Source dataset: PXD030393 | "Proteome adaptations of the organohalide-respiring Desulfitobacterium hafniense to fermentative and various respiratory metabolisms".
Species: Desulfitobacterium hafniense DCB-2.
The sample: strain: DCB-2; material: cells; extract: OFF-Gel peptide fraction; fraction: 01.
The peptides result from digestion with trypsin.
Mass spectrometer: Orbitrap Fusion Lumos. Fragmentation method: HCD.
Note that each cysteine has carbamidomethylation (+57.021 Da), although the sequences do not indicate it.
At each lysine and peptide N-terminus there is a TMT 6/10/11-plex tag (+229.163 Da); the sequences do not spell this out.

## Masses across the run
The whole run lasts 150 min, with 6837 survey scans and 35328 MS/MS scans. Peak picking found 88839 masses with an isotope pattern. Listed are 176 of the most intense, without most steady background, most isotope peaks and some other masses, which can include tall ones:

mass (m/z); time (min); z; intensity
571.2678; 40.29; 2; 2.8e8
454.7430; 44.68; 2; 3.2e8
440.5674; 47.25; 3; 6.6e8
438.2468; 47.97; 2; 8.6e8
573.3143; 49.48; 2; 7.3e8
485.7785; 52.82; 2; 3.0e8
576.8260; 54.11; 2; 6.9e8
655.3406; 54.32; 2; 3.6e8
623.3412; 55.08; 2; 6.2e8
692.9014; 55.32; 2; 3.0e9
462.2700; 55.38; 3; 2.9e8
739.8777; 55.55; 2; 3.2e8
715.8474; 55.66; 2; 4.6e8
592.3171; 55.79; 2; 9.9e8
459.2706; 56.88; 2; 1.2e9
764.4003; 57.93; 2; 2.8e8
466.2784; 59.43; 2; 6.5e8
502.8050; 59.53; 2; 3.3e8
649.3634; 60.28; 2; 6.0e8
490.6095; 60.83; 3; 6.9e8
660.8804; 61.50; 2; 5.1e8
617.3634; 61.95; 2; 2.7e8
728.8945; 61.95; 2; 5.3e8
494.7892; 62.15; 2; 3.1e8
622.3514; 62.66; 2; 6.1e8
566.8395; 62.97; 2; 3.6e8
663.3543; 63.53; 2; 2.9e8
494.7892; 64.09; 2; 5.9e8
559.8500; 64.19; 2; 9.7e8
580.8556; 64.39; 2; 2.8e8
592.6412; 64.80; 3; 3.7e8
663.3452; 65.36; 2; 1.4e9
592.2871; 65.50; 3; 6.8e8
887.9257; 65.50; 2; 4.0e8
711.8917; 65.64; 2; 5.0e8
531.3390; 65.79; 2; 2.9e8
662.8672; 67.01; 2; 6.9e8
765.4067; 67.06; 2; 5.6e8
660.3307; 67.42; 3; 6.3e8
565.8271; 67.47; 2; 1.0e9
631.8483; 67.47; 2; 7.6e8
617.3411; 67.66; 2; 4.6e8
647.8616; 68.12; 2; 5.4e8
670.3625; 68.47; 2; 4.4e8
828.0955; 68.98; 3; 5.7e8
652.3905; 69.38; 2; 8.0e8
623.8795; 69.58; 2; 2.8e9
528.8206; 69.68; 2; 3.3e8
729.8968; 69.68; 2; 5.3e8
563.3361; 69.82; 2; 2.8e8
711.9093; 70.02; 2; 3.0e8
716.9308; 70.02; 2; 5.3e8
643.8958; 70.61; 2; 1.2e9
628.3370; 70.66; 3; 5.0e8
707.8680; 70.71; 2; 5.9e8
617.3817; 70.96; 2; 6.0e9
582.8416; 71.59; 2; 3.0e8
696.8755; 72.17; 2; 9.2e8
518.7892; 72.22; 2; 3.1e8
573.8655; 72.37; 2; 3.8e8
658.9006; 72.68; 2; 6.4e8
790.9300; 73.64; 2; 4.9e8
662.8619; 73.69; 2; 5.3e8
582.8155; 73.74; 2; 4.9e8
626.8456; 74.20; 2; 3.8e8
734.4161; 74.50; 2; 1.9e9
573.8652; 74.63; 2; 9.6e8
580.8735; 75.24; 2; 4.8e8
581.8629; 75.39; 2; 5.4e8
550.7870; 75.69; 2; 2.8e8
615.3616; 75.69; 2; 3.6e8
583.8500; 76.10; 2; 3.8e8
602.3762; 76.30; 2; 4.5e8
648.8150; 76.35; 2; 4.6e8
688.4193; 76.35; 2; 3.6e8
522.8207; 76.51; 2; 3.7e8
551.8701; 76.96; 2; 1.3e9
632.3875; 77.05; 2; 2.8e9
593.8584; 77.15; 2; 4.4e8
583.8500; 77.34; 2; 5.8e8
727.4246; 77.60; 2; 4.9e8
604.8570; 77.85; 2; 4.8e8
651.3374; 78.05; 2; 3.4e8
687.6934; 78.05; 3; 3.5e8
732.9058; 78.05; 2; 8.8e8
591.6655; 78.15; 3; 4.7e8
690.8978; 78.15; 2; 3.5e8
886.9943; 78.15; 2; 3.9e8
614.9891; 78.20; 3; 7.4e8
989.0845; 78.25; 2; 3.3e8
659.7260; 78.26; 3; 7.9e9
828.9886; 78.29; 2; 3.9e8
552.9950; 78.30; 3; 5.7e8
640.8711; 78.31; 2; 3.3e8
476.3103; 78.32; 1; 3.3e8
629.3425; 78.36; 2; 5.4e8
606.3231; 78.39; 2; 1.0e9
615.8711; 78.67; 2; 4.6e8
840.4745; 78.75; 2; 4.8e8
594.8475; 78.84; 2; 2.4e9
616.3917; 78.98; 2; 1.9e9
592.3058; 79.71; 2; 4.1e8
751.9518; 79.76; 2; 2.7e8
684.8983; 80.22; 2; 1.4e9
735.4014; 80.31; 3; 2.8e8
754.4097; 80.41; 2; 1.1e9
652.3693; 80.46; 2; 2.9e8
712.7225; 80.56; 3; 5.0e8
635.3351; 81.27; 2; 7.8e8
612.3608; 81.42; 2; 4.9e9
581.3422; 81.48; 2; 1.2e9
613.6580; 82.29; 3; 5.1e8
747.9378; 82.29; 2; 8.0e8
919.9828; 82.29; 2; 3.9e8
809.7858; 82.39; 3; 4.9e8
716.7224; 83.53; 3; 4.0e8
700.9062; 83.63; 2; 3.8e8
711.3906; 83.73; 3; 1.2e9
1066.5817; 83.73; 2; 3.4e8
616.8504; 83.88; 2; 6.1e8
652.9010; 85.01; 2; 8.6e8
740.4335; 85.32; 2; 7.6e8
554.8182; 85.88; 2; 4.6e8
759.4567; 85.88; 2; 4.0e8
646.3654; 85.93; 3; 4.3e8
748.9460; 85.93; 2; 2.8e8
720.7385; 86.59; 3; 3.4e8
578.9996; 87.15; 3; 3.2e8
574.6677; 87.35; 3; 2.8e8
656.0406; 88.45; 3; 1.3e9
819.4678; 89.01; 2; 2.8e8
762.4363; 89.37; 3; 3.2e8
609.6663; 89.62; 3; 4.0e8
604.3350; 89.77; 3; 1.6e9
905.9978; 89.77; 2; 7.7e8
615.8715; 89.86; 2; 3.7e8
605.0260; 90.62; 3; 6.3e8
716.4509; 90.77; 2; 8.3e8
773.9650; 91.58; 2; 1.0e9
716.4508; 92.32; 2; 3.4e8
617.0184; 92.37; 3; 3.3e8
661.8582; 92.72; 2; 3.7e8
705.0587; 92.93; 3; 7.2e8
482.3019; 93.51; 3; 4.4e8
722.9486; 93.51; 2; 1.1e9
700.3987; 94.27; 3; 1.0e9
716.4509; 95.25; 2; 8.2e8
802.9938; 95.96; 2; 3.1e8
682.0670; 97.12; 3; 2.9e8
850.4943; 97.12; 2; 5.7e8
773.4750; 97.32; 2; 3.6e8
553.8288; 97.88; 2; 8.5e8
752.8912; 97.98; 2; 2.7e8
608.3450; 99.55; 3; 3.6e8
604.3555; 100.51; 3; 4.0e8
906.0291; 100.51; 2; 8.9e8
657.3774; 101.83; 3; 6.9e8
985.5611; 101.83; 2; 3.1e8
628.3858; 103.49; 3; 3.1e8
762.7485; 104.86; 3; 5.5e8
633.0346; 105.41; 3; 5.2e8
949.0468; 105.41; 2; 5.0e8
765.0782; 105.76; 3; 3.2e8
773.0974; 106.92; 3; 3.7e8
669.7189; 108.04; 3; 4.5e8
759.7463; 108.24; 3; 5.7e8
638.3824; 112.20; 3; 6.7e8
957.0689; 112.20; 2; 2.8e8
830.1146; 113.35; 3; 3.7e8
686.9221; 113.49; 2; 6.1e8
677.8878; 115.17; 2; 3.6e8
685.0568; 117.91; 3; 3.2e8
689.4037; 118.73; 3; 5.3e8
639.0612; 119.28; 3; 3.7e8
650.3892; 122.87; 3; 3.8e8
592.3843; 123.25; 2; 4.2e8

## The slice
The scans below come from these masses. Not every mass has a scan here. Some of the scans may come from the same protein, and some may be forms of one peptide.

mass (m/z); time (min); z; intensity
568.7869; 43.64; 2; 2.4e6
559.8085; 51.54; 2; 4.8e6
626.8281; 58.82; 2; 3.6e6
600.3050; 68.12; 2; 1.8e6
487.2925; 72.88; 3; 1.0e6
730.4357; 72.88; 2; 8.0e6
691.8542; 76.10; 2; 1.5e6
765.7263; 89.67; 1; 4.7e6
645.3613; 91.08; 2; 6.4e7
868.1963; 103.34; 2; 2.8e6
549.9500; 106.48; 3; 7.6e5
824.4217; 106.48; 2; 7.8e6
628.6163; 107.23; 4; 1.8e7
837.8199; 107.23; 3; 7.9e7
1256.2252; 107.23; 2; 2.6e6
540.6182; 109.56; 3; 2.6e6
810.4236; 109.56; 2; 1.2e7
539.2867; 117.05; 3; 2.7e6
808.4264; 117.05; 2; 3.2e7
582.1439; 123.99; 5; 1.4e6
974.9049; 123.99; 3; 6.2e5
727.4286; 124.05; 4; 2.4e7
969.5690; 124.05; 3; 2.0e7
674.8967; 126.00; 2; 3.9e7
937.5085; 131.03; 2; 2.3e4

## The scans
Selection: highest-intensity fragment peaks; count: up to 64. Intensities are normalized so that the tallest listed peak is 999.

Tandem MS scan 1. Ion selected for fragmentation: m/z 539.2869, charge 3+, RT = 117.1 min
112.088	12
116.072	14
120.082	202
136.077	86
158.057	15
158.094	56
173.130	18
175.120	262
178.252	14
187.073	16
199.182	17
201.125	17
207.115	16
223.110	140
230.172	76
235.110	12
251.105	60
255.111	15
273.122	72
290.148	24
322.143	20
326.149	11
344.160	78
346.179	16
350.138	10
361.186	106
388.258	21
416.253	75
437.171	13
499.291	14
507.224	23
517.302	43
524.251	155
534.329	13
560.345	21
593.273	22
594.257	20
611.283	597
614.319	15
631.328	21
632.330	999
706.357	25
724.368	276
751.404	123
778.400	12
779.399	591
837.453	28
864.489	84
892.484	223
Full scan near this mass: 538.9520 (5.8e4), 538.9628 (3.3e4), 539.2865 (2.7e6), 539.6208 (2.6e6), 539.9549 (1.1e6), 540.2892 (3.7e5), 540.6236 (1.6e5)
Interpreted peaks:
112.088	imm. R-NH3
120.082	imm. F
136.077	imm. Y
158.094	y1-NH3
173.130	internal-IS-CO
175.120	y1
187.073	internal-AD
201.125	internal-IS
207.115	internal-YA-CO
223.110	internal-SY-CO
230.172	whole tag
235.110	internal-YA
251.105	internal-SY
273.122	y2-NH3
290.148	y2
322.143	internal-SYA
344.160	y3-NH3
350.138	internal-YAD
361.186	y3
388.258	a1
416.253	b1
437.171	internal-SYAD
499.291	b2-H2O
507.224	y4-NH3
517.302	b2
524.251	y4
593.273	y5-H2O
594.257	y5-NH3
611.283	y5
614.319	b3-H2O
632.330	b3
706.357	y6-H2O
724.368	y6
751.404	a4
779.399	b4
837.453	y7
864.489	a5
892.484	b5
Best candidate: WTDFLISYADR
Confidence: 99%
Source protein: Peptidoglycan-binding LysM (Dhaf_2273, B8FSU3)

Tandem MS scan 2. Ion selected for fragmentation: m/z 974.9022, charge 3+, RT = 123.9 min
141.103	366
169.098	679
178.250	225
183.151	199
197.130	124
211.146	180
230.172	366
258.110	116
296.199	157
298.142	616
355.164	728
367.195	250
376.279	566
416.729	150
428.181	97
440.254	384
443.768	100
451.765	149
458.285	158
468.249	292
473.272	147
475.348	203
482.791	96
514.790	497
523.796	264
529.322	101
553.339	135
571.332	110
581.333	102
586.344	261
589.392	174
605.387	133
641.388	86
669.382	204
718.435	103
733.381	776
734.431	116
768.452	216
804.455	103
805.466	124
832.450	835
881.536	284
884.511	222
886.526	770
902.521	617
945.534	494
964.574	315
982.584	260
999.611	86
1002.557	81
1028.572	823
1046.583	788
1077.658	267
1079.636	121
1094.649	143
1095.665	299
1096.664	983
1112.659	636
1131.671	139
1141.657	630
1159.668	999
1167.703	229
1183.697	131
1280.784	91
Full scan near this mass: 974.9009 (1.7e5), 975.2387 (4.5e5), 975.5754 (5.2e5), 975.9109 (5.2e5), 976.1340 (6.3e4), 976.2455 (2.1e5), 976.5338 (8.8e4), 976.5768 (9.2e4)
Interpreted peaks:
141.103	internal-AP-CO
169.098	internal-AP
183.151	internal-PL-CO
211.146	internal-PL
230.172	whole tag
258.110	internal-AEG
298.142	internal-PAE
376.279	y1
443.768	y6^2
458.285	b2
475.348	y2
529.322	b3
586.344	b4
589.392	y3
669.382	b5-CH4SO
718.435	y4
733.381	b5
768.452	b6-CH4SO
804.455	a6
832.450	b6
881.536	b7-CH4SO
886.526	y6
945.534	b7
982.584	y7-NH3
999.611	y7
1028.572	b8-H2O
1046.583	b8
1079.636	y8-NH3
1095.665	y19^2
1096.664	y8
1131.671	a9
1141.657	b9-H2O
1159.668	b9
1167.703	y9
1280.784	y10
Best candidate: LDAGM[Oxidation]VLTLP[Oxidation]AEGLLAPLPAENVK
Confidence: 50%
Next best: LDAGM[Oxidation]VLTLPAEGLLAP[Oxidation]LPAENVK (10%); LDAGM[Oxidation]VLTLPAEGLLAPLP[Oxidation]AENVK (5%)
The peaks do not settle the modification site.
Source protein: Peptidoglycan-binding LysM (Dhaf_2273, B8FSU3), if the peptide is right

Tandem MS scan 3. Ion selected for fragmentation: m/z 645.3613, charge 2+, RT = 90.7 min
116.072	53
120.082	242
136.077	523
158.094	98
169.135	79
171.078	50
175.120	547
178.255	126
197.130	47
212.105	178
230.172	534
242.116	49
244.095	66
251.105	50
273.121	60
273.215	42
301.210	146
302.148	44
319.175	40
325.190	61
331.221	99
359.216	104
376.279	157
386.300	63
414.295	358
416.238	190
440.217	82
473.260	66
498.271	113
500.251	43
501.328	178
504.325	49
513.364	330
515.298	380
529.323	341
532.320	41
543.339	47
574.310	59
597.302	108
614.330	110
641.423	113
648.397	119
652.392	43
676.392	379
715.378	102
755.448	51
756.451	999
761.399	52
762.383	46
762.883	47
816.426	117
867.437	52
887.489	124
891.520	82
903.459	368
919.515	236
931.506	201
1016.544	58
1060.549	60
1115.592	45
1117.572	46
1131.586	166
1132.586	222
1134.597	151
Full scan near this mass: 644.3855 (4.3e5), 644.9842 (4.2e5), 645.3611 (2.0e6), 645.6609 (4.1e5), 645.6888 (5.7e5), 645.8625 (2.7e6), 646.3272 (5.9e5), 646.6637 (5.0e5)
Interpreted peaks:
120.082	imm. F
158.094	y1-NH3
175.120	y1
230.172	whole tag
273.121	y2-NH3
325.190	internal-PNL
331.221	a1
359.216	b1
416.238	b2
440.217	internal-PNLD
500.251	y4-NH3
501.328	a3
529.323	b3
597.302	y5-NH3
614.330	y5
648.397	a4
676.392	b4
761.399	y6
887.489	b6
931.506	y8
Best candidate: EGLFPNLDR
Confidence: 99%
Source protein: Transcriptional regulator, MerR family (Dhaf_3923, B8FSF0)

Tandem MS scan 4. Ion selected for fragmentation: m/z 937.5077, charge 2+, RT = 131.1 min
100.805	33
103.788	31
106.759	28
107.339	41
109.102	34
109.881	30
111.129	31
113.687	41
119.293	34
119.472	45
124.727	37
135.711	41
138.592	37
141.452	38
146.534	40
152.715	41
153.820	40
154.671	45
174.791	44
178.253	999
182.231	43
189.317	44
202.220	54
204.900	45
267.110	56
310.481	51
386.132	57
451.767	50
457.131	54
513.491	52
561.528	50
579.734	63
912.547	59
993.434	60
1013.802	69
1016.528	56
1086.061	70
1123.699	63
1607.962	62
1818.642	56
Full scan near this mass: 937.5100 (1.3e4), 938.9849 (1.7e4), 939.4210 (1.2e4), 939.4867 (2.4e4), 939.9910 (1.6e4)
Interpreted peaks: no assignments
Best candidate: no peptide assigned

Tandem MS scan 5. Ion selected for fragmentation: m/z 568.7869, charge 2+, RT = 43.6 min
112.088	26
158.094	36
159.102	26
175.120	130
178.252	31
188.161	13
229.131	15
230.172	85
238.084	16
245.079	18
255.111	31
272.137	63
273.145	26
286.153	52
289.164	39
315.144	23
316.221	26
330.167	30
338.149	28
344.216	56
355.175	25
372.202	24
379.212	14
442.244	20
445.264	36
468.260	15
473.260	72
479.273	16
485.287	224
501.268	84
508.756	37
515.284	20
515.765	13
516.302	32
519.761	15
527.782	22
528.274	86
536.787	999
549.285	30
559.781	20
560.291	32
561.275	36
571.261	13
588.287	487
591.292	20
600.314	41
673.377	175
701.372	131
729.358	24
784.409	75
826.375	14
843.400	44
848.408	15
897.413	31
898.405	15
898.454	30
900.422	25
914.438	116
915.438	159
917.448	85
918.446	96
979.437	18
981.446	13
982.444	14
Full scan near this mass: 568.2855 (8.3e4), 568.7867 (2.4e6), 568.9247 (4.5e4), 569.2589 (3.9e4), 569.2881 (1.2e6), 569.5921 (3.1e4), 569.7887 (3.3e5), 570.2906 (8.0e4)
Interpreted peaks:
112.088	imm. R-NH3
158.094	y1-NH3
175.120	y1
230.172	whole tag
272.137	y2-NH3
289.164	y2
316.221	a1
344.216	b1
372.202	y3-CH4SO
445.264	a2
473.260	b2
485.287	y4-CH4SO
536.787	precursor-CH4SO^2
549.285	y4
559.781	precursor-H2O^2
560.291	a3
571.261	b3-NH3
588.287	b3
600.314	y5-CH4SO
673.377	a4
701.372	b4
729.358	y6-CH4SO
784.409	b5-CH4SO
848.408	b5
898.454	b6-CH4SO
Best candidate: NEDIM[Oxidation]NR
Confidence: 99%
Source protein: Transcriptional regulator, CdaR (Dhaf_2339, B8FTD6)

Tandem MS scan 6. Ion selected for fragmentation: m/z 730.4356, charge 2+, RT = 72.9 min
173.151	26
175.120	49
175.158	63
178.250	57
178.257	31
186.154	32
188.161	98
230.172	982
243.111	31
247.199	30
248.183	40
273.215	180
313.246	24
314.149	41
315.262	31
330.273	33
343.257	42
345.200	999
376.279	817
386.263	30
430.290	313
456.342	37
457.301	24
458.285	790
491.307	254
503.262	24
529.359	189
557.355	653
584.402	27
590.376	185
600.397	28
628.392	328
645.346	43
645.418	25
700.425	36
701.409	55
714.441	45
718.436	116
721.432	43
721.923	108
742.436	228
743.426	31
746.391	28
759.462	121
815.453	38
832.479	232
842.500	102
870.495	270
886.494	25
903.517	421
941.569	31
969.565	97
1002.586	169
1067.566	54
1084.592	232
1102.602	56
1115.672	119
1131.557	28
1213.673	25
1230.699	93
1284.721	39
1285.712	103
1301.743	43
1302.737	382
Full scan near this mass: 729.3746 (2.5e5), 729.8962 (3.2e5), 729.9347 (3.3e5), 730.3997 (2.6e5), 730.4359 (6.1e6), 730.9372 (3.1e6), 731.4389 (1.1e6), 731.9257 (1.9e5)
Interpreted peaks:
230.172	whole tag
243.111	internal-NQ
314.149	internal-ANQ
345.200	b1
376.279	y1
430.290	a2
458.285	b2
491.307	y2
529.359	a3
557.355	b3
590.376	y3
600.397	a4
628.392	b4
700.425	y4-H2O
701.409	y4-NH3
714.441	a5
718.436	y4
721.432	precursor-H2O^2
721.923	precursor-NH3^2
742.436	b5
815.453	y5-NH3
832.479	y5
842.500	a6
870.495	b6
886.494	y6-NH3
903.517	y6
941.569	a7
969.565	b7
1002.586	y7
1067.566	b8-NH3
1084.592	b8
1115.672	y8
Best candidate: DLVANQVDK
Confidence: 99%
Source protein: ABC transporter related (Dhaf_0341, B8G1N5)

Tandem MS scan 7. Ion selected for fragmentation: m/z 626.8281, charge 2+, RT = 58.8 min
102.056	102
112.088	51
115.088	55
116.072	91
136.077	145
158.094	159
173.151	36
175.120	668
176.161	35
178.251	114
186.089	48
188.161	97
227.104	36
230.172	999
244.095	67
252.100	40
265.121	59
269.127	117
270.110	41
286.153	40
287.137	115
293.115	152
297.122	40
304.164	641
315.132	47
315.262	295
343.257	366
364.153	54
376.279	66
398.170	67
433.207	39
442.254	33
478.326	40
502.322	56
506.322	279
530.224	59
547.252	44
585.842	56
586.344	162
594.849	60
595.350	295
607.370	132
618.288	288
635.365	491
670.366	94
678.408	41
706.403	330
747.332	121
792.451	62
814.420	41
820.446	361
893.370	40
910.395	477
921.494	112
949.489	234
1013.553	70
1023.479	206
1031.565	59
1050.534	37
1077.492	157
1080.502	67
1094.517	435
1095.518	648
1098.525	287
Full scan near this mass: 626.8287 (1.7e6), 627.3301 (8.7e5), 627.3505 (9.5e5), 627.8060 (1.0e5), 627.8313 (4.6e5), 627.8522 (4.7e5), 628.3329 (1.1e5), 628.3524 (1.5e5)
Interpreted peaks:
102.056	imm. E
112.088	imm. R-NH3
136.077	imm. Y
158.094	y1-NH3
175.120	y1
186.089	internal-AN
230.172	whole tag
244.095	internal-NQ[Deamidated]
265.121	y4-H2O^2
286.153	y2-H2O
287.137	y2-NH3
293.115	internal-YE
297.122	internal-EAN-H2O
304.164	y2
315.132	internal-EAN
315.262	a1
343.257	b1
364.153	internal-YEA
433.207	y3
478.326	a2
506.322	b2
530.224	y4-NH3
547.252	y4
607.370	a3
618.288	y5
635.365	b3
678.408	a4
706.403	b4
747.332	y6
792.451	a5
820.446	b5
893.370	y7-NH3
910.395	y7
921.494	a6
949.489	b6
Best candidate: IYEANQ[Deamidated]ER
Confidence: 99%
Source protein: Peptidoglycan-binding LysM (Dhaf_2273, B8FSU3)

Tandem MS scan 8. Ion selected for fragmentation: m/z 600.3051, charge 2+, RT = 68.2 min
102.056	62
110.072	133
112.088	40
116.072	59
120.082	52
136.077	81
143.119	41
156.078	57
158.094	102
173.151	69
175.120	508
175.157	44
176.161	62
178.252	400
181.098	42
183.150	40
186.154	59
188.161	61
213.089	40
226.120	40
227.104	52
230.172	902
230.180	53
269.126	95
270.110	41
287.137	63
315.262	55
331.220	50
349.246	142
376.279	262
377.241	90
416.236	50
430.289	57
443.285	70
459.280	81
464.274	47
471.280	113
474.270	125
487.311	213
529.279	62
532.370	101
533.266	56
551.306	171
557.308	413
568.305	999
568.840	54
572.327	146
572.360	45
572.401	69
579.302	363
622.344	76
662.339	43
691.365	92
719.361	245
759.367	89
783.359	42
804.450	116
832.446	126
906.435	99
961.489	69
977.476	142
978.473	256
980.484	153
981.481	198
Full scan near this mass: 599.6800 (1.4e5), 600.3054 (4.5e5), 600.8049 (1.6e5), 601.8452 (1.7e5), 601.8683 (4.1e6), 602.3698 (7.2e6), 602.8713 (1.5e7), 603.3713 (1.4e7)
Interpreted peaks:
102.056	imm. E
112.088	imm. R-NH3
120.082	imm. F
158.094	y1-NH3
175.120	y1
230.172	whole tag
287.137	y2-NH3
349.246	a1
377.241	b1
464.274	b2
474.270	y4
551.306	a3
557.308	y5-CH4SO
568.305	precursor-CH4SO^2
579.302	b3
662.339	b4-CH4SO
719.361	b5-CH4SO
759.367	y7-CH4SO
783.359	b5
832.446	b6-CH4SO
961.489	b7-CH4SO
Best candidate: FSDM[Oxidation]GLER
Confidence: 99%
Source protein: Transcriptional regulator, CdaR (Dhaf_2339, B8FTD6)

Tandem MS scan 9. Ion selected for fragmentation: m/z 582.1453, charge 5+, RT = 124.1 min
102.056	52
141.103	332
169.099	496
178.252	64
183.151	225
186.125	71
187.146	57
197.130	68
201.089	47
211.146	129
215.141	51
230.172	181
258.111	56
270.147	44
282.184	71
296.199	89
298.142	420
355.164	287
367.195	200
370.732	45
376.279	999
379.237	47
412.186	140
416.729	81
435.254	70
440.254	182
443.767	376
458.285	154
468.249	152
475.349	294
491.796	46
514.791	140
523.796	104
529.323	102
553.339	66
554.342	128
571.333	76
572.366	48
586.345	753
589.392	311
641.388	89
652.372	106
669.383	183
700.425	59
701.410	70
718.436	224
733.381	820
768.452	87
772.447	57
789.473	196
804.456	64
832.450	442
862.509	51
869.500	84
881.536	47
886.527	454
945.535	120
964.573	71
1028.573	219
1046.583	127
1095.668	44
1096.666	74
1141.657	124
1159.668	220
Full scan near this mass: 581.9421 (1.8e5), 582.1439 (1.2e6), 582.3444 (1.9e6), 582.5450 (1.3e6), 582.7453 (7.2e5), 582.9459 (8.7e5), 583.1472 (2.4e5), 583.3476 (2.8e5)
Interpreted peaks:
102.056	imm. E
141.103	internal-PA-CO
169.099	internal-PA
183.151	internal-LP-CO
187.146	internal-LT-CO
197.130	internal-LT-H2O
201.089	internal-AE
211.146	internal-LP
215.141	internal-LT
230.172	whole tag
258.111	internal-AEG
282.184	internal-LPA
298.142	internal-PAE
355.164	internal-PAEG
376.279	y1
379.237	internal-APLP
412.186	internal-PAEN
435.254	y6-NH3^2
443.767	y6^2
458.285	b2
468.249	internal-PAEGL
475.349	y2
491.796	y7-NH3^2
529.323	b3
572.366	y3-NH3
586.345	b4
589.392	y3
669.383	b5-CH4SO
700.425	y4-H2O
701.410	y4-NH3
718.436	y4
733.381	b5
768.452	b6-CH4SO
772.447	y5-NH3
789.473	y5
804.456	a6
832.450	b6
869.500	y6-NH3
881.536	b7-CH4SO
886.527	y6
945.535	b7
1028.573	b8-H2O
1046.583	b8
1095.668	b9-CH4SO
1096.666	y8
1141.657	b9-H2O
1159.668	b9
Best candidate: LDAGM[Oxidation]VLTLPAEGLLAPLPAENVK
Confidence: 99%
Source protein: Peptidoglycan-binding LysM (Dhaf_2273, B8FSU3)

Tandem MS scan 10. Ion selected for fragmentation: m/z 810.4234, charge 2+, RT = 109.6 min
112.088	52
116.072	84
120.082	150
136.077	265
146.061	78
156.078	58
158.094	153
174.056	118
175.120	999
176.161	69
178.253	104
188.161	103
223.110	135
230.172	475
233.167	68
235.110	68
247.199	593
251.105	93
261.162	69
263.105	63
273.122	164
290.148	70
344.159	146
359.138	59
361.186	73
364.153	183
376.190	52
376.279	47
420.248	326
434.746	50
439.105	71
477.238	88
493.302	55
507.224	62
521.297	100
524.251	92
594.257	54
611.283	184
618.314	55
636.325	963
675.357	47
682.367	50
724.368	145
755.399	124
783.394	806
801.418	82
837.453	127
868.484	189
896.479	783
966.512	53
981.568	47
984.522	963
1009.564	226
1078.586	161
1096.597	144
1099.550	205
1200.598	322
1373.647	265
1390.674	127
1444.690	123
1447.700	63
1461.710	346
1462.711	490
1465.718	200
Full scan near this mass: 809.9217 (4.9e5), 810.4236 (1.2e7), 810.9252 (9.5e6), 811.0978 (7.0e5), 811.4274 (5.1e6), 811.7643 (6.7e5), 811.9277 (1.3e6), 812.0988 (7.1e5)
Compared with scan 1, the neutral mass is about 3.99 Da heavier. The peaks in common include scan 1's y1, y2, y3, y4, y5, y6 and y7. Shifted by that mass: scan 1's b1 to 420.248, b2 to 521.297, b3 to 636.325, b4 to 783.394, b5 to 896.479.
Interpreted peaks:
112.088	imm. R-NH3
120.082	imm. F
136.077	imm. Y
158.094	y1-NH3
175.120	y1
223.110	internal-SY-CO
230.172	whole tag
233.167	internal-FL-CO
235.110	internal-YA
251.105	internal-SY
261.162	internal-FL
263.105	internal-DF
273.122	y2-NH3
290.148	y2
344.159	y3-NH3
361.186	y3
364.153	internal-TDF
376.190	internal-DFL
420.248	b1
477.238	internal-TDFL
493.302	a2
507.224	y4-NH3
521.297	b2
524.251	y4
594.257	y5-NH3
611.283	y5
618.314	b3-H2O
636.325	b3
724.368	y6
755.399	a4
783.394	b4
801.418	precursor-H2O^2
837.453	y7
868.484	a5
896.479	b5
966.512	y8-H2O
981.568	a6
984.522	y8
1009.564	b6
1078.586	b7-H2O
1096.597	b7
1099.550	y9
1200.598	y10
Best candidate: W[Trp->Kynurenin]TDFLISYADR
Confidence: 90%
Source protein: Peptidoglycan-binding LysM (Dhaf_2273, B8FSU3)

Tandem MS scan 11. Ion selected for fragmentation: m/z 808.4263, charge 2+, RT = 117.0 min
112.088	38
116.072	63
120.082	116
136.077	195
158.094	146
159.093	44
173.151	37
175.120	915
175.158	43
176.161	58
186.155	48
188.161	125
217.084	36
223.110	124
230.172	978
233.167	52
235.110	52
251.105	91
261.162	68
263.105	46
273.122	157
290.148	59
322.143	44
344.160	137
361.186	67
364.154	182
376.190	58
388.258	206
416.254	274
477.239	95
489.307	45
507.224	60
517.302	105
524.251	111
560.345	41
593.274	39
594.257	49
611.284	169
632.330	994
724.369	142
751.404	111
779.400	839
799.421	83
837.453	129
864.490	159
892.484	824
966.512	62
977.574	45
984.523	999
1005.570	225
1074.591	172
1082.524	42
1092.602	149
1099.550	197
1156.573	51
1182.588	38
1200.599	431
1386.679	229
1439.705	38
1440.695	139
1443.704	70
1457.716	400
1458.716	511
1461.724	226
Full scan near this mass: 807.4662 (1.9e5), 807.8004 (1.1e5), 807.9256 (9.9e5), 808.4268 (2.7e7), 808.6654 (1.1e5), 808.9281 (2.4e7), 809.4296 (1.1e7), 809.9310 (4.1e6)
The same neutral mass as scan 1, at another charge and at about the same time. Shared peaks include that scan's b5, y1, y2, y3, y4, y5, y6 and y7.
Interpreted peaks:
112.088	imm. R-NH3
120.082	imm. F
136.077	imm. Y
158.094	y1-NH3
159.093	imm. W
175.120	y1
217.084	internal-TD
223.110	internal-SY-CO
230.172	whole tag
233.167	internal-FL-CO
235.110	internal-YA
251.105	internal-SY
261.162	internal-FL
263.105	internal-DF
273.122	y2-NH3
290.148	y2
322.143	internal-SYA
344.160	y3-NH3
361.186	y3
364.154	internal-TDF
376.190	internal-DFL
388.258	a1
416.254	b1
477.239	internal-TDFL
489.307	a2
507.224	y4-NH3
517.302	b2
524.251	y4
593.274	y5-H2O
594.257	y5-NH3
611.284	y5
632.330	b3
724.369	y6
751.404	a4
779.400	b4
799.421	precursor-H2O^2
837.453	y7
864.490	a5
892.484	b5
966.512	y8-H2O
977.574	a6
984.523	y8
1005.570	b6
1074.591	b7-H2O
1082.524	y9-NH3
1092.602	b7
1099.550	y9
1182.588	y10-H2O
1200.599	y10
Best candidate: WTDFLISYADR
Confidence: 99%
Source protein: Peptidoglycan-binding LysM (Dhaf_2273, B8FSU3)

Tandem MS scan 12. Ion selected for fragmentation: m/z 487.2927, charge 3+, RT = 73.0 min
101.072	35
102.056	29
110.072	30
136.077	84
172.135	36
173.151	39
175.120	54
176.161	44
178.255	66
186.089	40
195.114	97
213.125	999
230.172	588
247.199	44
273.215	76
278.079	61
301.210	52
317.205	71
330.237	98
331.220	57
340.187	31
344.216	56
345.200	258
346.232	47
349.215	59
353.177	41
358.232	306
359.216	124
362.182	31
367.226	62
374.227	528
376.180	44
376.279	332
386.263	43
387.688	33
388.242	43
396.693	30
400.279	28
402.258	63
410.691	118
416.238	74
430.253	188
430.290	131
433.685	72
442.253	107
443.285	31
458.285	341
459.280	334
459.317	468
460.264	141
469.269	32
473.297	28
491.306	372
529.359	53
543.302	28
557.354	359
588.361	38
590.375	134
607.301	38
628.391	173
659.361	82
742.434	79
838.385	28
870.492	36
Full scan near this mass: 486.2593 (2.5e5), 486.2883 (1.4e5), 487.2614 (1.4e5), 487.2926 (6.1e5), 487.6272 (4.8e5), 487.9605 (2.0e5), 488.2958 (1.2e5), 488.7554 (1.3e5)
Same neutral mass as scan 6, in a different charge state and at about the same time. Shared peaks include that scan's b2, b3, b4, b5, b6, y1, y2 and y3.
Interpreted peaks:
101.072	imm. Q
230.172	whole tag
317.205	a1
345.200	b1
376.279	y1
430.290	a2
458.285	b2
473.297	y2-H2O
491.306	y2
529.359	a3
557.354	b3
590.375	y3
628.391	b4
742.434	b5
870.492	b6
Best candidate: DLVANQVDK
Confidence: 99%
Source protein: ABC transporter related (Dhaf_0341, B8G1N5)

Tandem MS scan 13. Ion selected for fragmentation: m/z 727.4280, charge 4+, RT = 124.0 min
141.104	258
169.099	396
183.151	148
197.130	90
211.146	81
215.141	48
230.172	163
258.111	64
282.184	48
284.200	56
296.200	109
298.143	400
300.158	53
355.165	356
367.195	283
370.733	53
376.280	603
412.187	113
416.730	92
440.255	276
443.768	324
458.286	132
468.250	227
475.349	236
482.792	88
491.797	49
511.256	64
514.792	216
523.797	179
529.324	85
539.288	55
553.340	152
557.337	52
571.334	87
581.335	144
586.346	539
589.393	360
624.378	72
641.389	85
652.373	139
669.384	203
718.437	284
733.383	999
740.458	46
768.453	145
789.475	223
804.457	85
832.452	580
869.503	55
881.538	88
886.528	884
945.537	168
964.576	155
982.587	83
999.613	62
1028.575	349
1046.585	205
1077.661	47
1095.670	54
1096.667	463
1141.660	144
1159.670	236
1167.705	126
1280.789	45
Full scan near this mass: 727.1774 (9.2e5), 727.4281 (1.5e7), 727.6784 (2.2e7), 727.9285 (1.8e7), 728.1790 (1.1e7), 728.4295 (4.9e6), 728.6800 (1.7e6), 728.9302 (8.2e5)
The same neutral mass as scan 9, at another charge and at about the same time. Recurring here: scan 9's y1, y2, y3, y4, y5, y6, y6^2 and y8.
Interpreted peaks:
141.104	internal-PA-CO
169.099	internal-PA
183.151	internal-LP-CO
197.130	internal-LT-H2O
211.146	internal-LP
215.141	internal-LT
230.172	whole tag
258.111	internal-AEG
282.184	internal-LPA
284.200	internal-GLL
298.143	internal-PAE
300.158	internal-EGL
355.165	internal-PAEG
376.280	y1
412.187	internal-PAEN
443.768	y6^2
458.286	b2
468.250	internal-PAEGL
475.349	y2
491.797	y7-NH3^2
511.256	internal-PAENV
529.324	b3
581.335	internal-PAEGLL
586.346	b4
589.393	y3
669.384	b5-CH4SO
718.437	y4
733.383	b5
768.453	b6-CH4SO
789.475	y5
804.457	a6
832.452	b6
869.503	y6-NH3
881.538	b7-CH4SO
886.528	y6
945.537	b7
982.587	y7-NH3
999.613	y7
1028.575	b8-H2O
1046.585	b8
1095.670	b9-CH4SO
1096.667	y8
1141.660	b9-H2O
1159.670	b9
1167.705	y9
1280.789	y10
Best candidate: LDAGM[Oxidation]VLTLPAEGLLAPLPAENVK
Confidence: 99%
Source protein: Peptidoglycan-binding LysM (Dhaf_2273, B8FSU3)

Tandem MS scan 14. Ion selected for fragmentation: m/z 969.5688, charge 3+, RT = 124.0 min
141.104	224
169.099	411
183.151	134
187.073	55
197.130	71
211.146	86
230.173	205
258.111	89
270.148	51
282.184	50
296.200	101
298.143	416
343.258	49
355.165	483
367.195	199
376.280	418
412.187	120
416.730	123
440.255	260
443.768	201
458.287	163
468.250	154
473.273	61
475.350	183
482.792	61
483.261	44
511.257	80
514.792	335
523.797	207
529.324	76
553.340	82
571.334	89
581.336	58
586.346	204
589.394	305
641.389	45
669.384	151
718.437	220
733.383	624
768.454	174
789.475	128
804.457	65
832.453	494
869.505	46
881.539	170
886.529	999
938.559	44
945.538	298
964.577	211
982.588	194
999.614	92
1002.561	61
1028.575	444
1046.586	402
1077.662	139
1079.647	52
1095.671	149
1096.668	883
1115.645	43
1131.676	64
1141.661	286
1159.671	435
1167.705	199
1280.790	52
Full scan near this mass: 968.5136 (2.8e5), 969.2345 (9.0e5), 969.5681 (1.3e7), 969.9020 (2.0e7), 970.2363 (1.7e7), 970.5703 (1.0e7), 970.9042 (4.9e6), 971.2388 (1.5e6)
The same neutral mass as scan 13, at another charge and at about the same time. The peaks in common include that scan's y4, y5, y6, y6^2, y7, y8, y9 and y10.
Interpreted peaks:
141.104	internal-PA-CO
169.099	internal-PA
183.151	internal-LP-CO
187.073	internal-DA
211.146	internal-LP
230.173	whole tag
258.111	internal-AEG
282.184	internal-LPA
298.143	internal-PAE
343.258	b1
355.165	internal-PAEG
376.280	y1
412.187	internal-PAEN
443.768	y6^2
458.287	b2
468.250	internal-PAEGL
475.350	y2
511.257	internal-PAENV
529.324	b3
581.336	internal-PAEGLL
586.346	b4
589.394	y3
669.384	b5-CH4SO
718.437	y4
733.383	b5
768.454	b6-CH4SO
789.475	y5
804.457	a6
832.453	b6
869.505	y6-NH3
881.539	b7-CH4SO
886.529	y6
945.538	b7
982.588	y7-NH3
999.614	y7
1028.575	b8-H2O
1046.586	b8
1079.647	y8-NH3
1095.671	b9-CH4SO
1096.668	y8
1131.676	a9
1141.661	b9-H2O
1159.671	b9
1167.705	y9
1280.790	y10
Best candidate: LDAGM[Oxidation]VLTLPAEGLLAPLPAENVK
Confidence: 99%
Source protein: Peptidoglycan-binding LysM (Dhaf_2273, B8FSU3)

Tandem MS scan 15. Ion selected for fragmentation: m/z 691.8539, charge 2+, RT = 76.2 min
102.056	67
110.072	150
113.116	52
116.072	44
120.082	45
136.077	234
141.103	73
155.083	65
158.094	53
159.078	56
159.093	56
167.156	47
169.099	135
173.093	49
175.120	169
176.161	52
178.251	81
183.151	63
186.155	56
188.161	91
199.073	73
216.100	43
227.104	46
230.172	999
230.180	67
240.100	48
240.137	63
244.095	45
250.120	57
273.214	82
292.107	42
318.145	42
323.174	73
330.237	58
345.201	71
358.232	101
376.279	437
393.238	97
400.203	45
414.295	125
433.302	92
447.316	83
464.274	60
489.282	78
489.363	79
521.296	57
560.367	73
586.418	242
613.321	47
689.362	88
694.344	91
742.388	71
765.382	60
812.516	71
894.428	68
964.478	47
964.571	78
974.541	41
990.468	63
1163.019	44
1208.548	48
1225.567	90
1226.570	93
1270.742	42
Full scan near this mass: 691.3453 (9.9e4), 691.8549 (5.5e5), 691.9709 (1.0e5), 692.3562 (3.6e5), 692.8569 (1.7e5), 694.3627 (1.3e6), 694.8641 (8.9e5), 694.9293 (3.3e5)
Interpreted peaks:
102.056	imm. E
136.077	imm. Y
158.094	y1-NH3
159.093	imm. W
175.120	y1
230.172	whole tag
393.238	b1
489.282	y5
689.362	y7
694.344	b3
765.382	b4
894.428	b5
990.468	y9
Best candidate: YWDAEGGSIR
Confidence: 99%
Source protein: ABC transporter related (Dhaf_0341, B8G1N5)

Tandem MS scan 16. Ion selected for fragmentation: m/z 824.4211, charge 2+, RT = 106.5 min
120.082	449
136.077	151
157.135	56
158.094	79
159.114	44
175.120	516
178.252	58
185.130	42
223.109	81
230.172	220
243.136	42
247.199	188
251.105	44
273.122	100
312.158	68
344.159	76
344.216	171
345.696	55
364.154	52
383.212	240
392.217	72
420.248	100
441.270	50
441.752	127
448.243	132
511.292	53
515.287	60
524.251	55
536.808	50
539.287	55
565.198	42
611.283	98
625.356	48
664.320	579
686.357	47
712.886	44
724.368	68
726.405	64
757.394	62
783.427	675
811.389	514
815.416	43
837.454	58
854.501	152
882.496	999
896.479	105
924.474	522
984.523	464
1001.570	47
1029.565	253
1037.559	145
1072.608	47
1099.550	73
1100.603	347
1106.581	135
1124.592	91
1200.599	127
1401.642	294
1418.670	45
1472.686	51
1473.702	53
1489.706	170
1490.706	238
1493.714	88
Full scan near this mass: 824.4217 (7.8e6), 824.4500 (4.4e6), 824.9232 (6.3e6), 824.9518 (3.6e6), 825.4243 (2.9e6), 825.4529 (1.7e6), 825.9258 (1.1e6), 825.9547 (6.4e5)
Compared with scan 1, this peptide measures about 31.99 Da heavier. Shared peaks include that scan's y1, y4, y5, y6 and y7. Moved by the same mass: scan 1's b1 to 448.243, b3 to 664.320, b4 to 811.389, b5 to 924.474.
Interpreted peaks:
120.082	imm. F
136.077	imm. Y
158.094	y1-NH3
175.120	y1
223.109	internal-SY-CO
230.172	whole tag
251.105	internal-SY
273.122	y2-NH3
344.159	y3-NH3
364.154	internal-TDF
420.248	a1
448.243	b1
524.251	y4
611.283	y5
664.320	b3
724.368	y6
811.389	b4
815.416	precursor-H2O^2
837.454	y7
896.479	a5
924.474	b5
984.523	y8
1037.559	b6
1099.550	y9
1106.581	b7-H2O
1124.592	b7
1200.599	y10
Best candidate: W[Dioxidation]TDFLISYADR
Confidence: 90%
Source protein: Peptidoglycan-binding LysM (Dhaf_2273, B8FSU3)

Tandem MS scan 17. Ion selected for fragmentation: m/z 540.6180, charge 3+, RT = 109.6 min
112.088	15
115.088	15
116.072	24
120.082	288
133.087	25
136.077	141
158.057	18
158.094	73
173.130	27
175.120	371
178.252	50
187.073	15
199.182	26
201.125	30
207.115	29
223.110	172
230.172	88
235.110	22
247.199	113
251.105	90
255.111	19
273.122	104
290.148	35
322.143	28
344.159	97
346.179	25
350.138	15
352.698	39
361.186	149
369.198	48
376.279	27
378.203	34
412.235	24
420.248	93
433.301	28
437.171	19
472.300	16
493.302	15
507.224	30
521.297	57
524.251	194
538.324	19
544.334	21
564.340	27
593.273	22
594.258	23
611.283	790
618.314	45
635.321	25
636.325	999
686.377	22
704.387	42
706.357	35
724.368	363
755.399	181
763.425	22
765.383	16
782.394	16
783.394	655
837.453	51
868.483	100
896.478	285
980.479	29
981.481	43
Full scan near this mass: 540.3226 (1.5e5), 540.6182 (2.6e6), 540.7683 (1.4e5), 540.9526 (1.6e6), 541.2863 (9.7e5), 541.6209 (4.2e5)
The same neutral mass as scan 10, in a different charge state and at about the same time. Recurring here: that scan's b5, y1, y2, y3, y4, y5, y6 and y7.
Interpreted peaks:
112.088	imm. R-NH3
120.082	imm. F
136.077	imm. Y
158.094	y1-NH3
173.130	internal-IS-CO
175.120	y1
187.073	internal-AD
201.125	internal-IS
207.115	internal-YA-CO
223.110	internal-SY-CO
230.172	whole tag
235.110	internal-YA
251.105	internal-SY
273.122	y2-NH3
290.148	y2
322.143	internal-SYA
344.159	y3-NH3
350.138	internal-YAD
361.186	y3
420.248	b1
437.171	internal-SYAD
493.302	a2
507.224	y4-NH3
521.297	b2
524.251	y4
593.273	y5-H2O
594.258	y5-NH3
611.283	y5
618.314	b3-H2O
636.325	b3
706.357	y6-H2O
724.368	y6
755.399	a4
765.383	b4-H2O
783.394	b4
837.453	y7
868.483	a5
896.478	b5
Best candidate: W[Trp->Kynurenin]TDFLISYADR
Confidence: 90%
Source protein: Peptidoglycan-binding LysM (Dhaf_2273, B8FSU3)

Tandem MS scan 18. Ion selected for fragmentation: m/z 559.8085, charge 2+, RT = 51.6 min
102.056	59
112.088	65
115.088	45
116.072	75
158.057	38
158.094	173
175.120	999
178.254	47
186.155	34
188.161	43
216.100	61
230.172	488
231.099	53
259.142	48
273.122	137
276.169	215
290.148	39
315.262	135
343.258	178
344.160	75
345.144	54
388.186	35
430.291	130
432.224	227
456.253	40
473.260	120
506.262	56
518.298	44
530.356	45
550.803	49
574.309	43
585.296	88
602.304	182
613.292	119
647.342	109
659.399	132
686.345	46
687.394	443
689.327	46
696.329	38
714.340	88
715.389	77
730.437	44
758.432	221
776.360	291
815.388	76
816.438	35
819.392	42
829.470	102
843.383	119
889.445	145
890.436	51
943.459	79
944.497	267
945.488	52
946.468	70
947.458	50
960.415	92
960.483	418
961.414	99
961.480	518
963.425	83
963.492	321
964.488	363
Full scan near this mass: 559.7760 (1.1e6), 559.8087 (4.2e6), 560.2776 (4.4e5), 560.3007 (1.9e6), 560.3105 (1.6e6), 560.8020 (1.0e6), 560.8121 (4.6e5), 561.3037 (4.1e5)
Interpreted peaks:
102.056	imm. E
112.088	imm. R-NH3
158.094	y1-NH3
175.120	y1
216.100	internal-SQ
230.172	whole tag
273.122	y2-NH3
290.148	y2
315.262	a1
343.258	b1
344.160	y3-NH3
345.144	internal-SQE
430.291	b2
432.224	y4
530.356	a3
550.803	precursor-H2O^2
659.399	a4
687.394	b4
689.327	y6
730.437	a5
758.432	b5
776.360	y7
829.470	b6
944.497	b7
Best candidate: LSQEAADR
Confidence: 99%
Source protein: UDP-N-acetylenolpyruvoylglucosamine reductase (murB, B8FT55)

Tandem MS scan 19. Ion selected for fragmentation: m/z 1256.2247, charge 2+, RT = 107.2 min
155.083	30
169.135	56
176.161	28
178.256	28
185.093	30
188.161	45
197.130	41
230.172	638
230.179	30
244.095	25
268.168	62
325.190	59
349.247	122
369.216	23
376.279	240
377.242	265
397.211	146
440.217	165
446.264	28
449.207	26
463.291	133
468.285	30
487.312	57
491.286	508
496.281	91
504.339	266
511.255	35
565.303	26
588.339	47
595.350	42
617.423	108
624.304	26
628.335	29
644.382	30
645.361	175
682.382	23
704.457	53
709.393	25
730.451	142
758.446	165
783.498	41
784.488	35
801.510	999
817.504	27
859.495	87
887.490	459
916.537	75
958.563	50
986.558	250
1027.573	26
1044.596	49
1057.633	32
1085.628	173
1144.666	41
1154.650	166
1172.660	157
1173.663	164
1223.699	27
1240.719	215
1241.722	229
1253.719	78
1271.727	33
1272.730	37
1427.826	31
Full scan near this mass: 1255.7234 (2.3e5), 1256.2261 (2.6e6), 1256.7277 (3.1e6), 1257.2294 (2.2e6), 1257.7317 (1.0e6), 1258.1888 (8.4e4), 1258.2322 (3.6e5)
Interpreted peaks:
155.083	internal-PG
169.135	internal-VP-CO
185.093	internal-PS
197.130	internal-VP
230.172	whole tag
244.095	internal-QD
268.168	internal-PGL
325.190	internal-PVQ
349.247	a1
376.279	y1
377.242	b1
397.211	internal-PGLE
440.217	internal-PVQD
463.291	a2
487.312	y2-NH3
491.286	b2
496.281	internal-PGLEV
504.339	y2
588.339	b3
595.350	internal-PGLEVV
617.423	y3
624.304	internal-PVQDPS
628.335	b4-NH3
645.361	b4
704.457	y4
730.451	a5
758.446	b5
783.498	y5-H2O
784.488	y5-NH3
801.510	y5
859.495	a6
887.490	b6
916.537	y6
958.563	a7
986.558	b7
1027.573	y7-NH3
1044.596	y7
1057.633	a8
1085.628	b8
1144.666	a9
1154.650	b9-H2O
1172.660	b9
1173.663	b9+i
1223.699	y9-NH3
1240.719	y9
1241.722	y9+i
1253.719	b10-H2O
1271.727	b10
1272.730	b10+i
Best candidate: FNPGLEVVSVPVQDPSIQK
Confidence: 99%
Source protein: Peptidoglycan-binding LysM (Dhaf_2273, B8FSU3)

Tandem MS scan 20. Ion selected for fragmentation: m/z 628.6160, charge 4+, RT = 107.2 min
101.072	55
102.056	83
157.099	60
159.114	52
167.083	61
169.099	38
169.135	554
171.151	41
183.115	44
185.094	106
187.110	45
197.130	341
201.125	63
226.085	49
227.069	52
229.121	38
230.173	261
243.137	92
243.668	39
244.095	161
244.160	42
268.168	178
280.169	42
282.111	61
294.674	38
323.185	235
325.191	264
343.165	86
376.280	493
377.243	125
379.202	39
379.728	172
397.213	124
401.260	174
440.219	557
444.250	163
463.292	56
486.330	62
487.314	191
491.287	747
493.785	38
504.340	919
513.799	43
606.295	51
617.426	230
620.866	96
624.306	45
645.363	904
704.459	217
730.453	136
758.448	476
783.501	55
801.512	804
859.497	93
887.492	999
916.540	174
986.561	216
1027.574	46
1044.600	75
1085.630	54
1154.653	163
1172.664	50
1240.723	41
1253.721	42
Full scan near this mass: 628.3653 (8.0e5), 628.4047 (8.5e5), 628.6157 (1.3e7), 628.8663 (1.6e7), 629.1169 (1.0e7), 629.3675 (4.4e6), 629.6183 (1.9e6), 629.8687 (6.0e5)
Same neutral mass as scan 19, at another charge and at about the same time. Shared peaks include that scan's y1, y2, y3, y4, y5, y6, y7 and y9.
Interpreted peaks:
101.072	imm. Q
102.056	imm. E
157.099	internal-PS-CO
159.114	internal-VS-CO
167.083	internal-PS-H2O
169.099	internal-VS-H2O
169.135	internal-VP-CO
183.115	internal-SI-H2O
185.094	internal-PS
187.110	internal-VS
197.130	internal-VP
201.125	internal-SI
229.121	internal-EV
230.173	whole tag
243.137	internal-LE
244.095	internal-QD
244.160	y2-NH3^2
268.168	internal-PGL
325.191	internal-PVQ
343.165	internal-VQD
376.280	y1
377.243	b1
397.213	internal-PGLE
401.260	y5^2
440.219	internal-PVQD
463.292	a2
486.330	y2-H2O
487.314	y2-NH3
491.287	b2
504.340	y2
513.799	y7-H2O^2
617.426	y3
620.866	y9^2
624.306	internal-PVQDPS
645.363	b4
704.459	y4
730.453	a5
758.448	b5
783.501	y5-H2O
801.512	y5
859.497	a6
887.492	b6
916.540	y6
986.561	b7
1027.574	y7-NH3
1044.600	y7
1085.630	b8
1154.653	b9-H2O
1172.664	b9
1240.723	y9
1253.721	b10-H2O
Best candidate: FNPGLEVVSVPVQDPSIQK
Confidence: 99%
Source protein: Peptidoglycan-binding LysM (Dhaf_2273, B8FSU3)

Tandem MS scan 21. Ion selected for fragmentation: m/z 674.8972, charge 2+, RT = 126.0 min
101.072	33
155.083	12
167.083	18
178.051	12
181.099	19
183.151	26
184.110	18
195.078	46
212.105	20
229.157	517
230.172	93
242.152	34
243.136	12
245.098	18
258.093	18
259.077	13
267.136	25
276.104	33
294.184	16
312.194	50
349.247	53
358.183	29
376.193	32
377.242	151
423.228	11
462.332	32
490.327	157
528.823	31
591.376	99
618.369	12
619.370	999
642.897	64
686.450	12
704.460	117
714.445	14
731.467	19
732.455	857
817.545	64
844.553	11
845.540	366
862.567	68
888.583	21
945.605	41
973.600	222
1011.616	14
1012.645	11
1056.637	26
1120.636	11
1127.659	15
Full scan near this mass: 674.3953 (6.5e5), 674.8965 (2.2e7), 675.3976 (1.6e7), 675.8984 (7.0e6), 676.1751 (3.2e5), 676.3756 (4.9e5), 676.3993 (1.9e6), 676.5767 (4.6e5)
Interpreted peaks:
101.072	imm. Q
229.157	y2
230.172	whole tag
242.152	internal-IQ
243.136	internal-LE
245.098	internal-M[Oxidation]P
276.104	internal-QM[Oxidation]
312.194	y3-CH4SO
349.247	a1
358.183	y3-H2O
376.193	y3
377.242	b1
462.332	a2
490.327	b2
591.376	a3
619.370	b3
642.897	precursor-CH4SO^2
704.460	a4
714.445	b4-H2O
732.455	b4
817.545	a5
845.540	b5
945.605	a6
973.600	b6
1056.637	b7-CH4SO
1120.636	b7
Best candidate: FLEIIQM[Oxidation]PL
Confidence: 99%
Source protein: Peptidoglycan-binding LysM (Dhaf_2273, B8FSU3)

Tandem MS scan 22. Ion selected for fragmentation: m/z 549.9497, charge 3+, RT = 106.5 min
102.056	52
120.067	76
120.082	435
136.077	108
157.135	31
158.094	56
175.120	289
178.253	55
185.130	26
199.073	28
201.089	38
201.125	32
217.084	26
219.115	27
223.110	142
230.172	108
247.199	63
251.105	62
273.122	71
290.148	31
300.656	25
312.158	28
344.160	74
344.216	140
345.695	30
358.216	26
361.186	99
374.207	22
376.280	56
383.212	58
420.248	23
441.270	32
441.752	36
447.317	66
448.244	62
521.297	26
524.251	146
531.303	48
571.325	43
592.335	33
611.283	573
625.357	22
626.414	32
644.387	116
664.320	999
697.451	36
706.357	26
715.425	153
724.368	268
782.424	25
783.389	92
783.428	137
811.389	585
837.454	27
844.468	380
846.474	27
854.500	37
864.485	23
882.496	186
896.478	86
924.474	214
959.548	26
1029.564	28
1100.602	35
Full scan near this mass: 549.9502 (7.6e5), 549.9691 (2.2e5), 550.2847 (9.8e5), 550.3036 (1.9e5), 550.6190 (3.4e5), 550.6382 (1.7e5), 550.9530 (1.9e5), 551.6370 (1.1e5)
The same neutral mass as scan 16, in a different charge state and at about the same time. The peaks in common include scan 16's b3, b4, b5, y1, y4, y5, y6 and y7.
Interpreted peaks:
120.082	imm. F
136.077	imm. Y
158.094	y1-NH3
175.120	y1
199.073	internal-TD-H2O
201.125	internal-IS
217.084	internal-TD
223.110	internal-SY-CO
230.172	whole tag
251.105	internal-SY
273.122	y2-NH3
290.148	y2
344.160	y3-NH3
361.186	y3
420.248	a1
448.244	b1
521.297	a2
524.251	y4
611.283	y5
664.320	b3
706.357	y6-H2O
724.368	y6
783.389	a4
811.389	b4
837.454	y7
896.478	a5
924.474	b5
Best candidate: W[Dioxidation]TDFLISYADR
Confidence: 90%
Source protein: Peptidoglycan-binding LysM (Dhaf_2273, B8FSU3)

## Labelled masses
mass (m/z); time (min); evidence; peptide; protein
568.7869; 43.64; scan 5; NEDIM[Oxidation]NR; Transcriptional regulator, CdaR (B8FTD6)
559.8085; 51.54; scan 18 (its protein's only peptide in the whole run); LSQEAADR; murB (rests on one peptide)
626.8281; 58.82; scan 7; IYEANQ[Deamidated]ER; Peptidoglycan-binding LysM (B8FSU3)
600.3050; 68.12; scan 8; FSDM[Oxidation]GLER; Transcriptional regulator, CdaR (B8FTD6)
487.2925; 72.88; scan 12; DLVANQVDK; ABC transporter related (B8G1N5)
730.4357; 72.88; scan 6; DLVANQVDK; ABC transporter related (B8G1N5)
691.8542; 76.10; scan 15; YWDAEGGSIR; ABC transporter related (B8G1N5)
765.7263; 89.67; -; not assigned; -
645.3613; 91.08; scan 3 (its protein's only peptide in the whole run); EGLFPNLDR; Transcriptional regulator, MerR family (B8FSF0) (rests on one peptide)
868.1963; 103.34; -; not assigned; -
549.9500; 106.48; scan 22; W[Dioxidation]TDFLISYADR; Peptidoglycan-binding LysM (B8FSU3)
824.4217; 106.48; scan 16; W[Dioxidation]TDFLISYADR; Peptidoglycan-binding LysM (B8FSU3)
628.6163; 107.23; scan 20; FNPGLEVVSVPVQDPSIQK; Peptidoglycan-binding LysM (B8FSU3)
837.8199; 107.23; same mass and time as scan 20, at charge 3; FNPGLEVVSVPVQDPSIQK; Peptidoglycan-binding LysM (B8FSU3)
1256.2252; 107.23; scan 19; FNPGLEVVSVPVQDPSIQK; Peptidoglycan-binding LysM (B8FSU3)
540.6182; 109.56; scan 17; W[Trp->Kynurenin]TDFLISYADR; Peptidoglycan-binding LysM (B8FSU3)
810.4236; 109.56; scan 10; W[Trp->Kynurenin]TDFLISYADR; Peptidoglycan-binding LysM (B8FSU3)
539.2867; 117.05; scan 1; WTDFLISYADR; Peptidoglycan-binding LysM (B8FSU3)
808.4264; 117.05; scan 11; WTDFLISYADR; Peptidoglycan-binding LysM (B8FSU3)
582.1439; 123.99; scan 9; LDAGM[Oxidation]VLTLPAEGLLAPLPAENVK; Peptidoglycan-binding LysM (B8FSU3)
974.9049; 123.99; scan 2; LDAGM[Oxidation]VLTLP[Oxidation]AEGLLAPLPAENVK (uncertain); Peptidoglycan-binding LysM (B8FSU3), if the peptide is right
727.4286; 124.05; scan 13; LDAGM[Oxidation]VLTLPAEGLLAPLPAENVK; Peptidoglycan-binding LysM (B8FSU3)
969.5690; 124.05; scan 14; LDAGM[Oxidation]VLTLPAEGLLAPLPAENVK; Peptidoglycan-binding LysM (B8FSU3)
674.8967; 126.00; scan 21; FLEIIQM[Oxidation]PL; Peptidoglycan-binding LysM (B8FSU3)
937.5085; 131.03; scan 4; not assigned; -

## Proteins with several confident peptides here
- Scans 1, 7, 9, 10, 11, 13, 14, 16, 17, 19, 20, 21 and 22: 5 peptides of Peptidoglycan-binding LysM (Dhaf_2273, B8FSU3). These scans cover residues 125-133, 180-209, 471-494 and 522-529 of its 546 residues. Scan 2 may belong here too.
- Scans 5 and 8: 2 peptides of Transcriptional regulator, CdaR (Dhaf_2339, B8FTD6). These scans cover residues 161-167 and 303-310 of its 409 residues.
- Scans 6, 12 and 15: 2 peptides of ABC transporter related (Dhaf_0341, B8G1N5). These scans cover residues 397-406 and 578-586 of its 592 residues.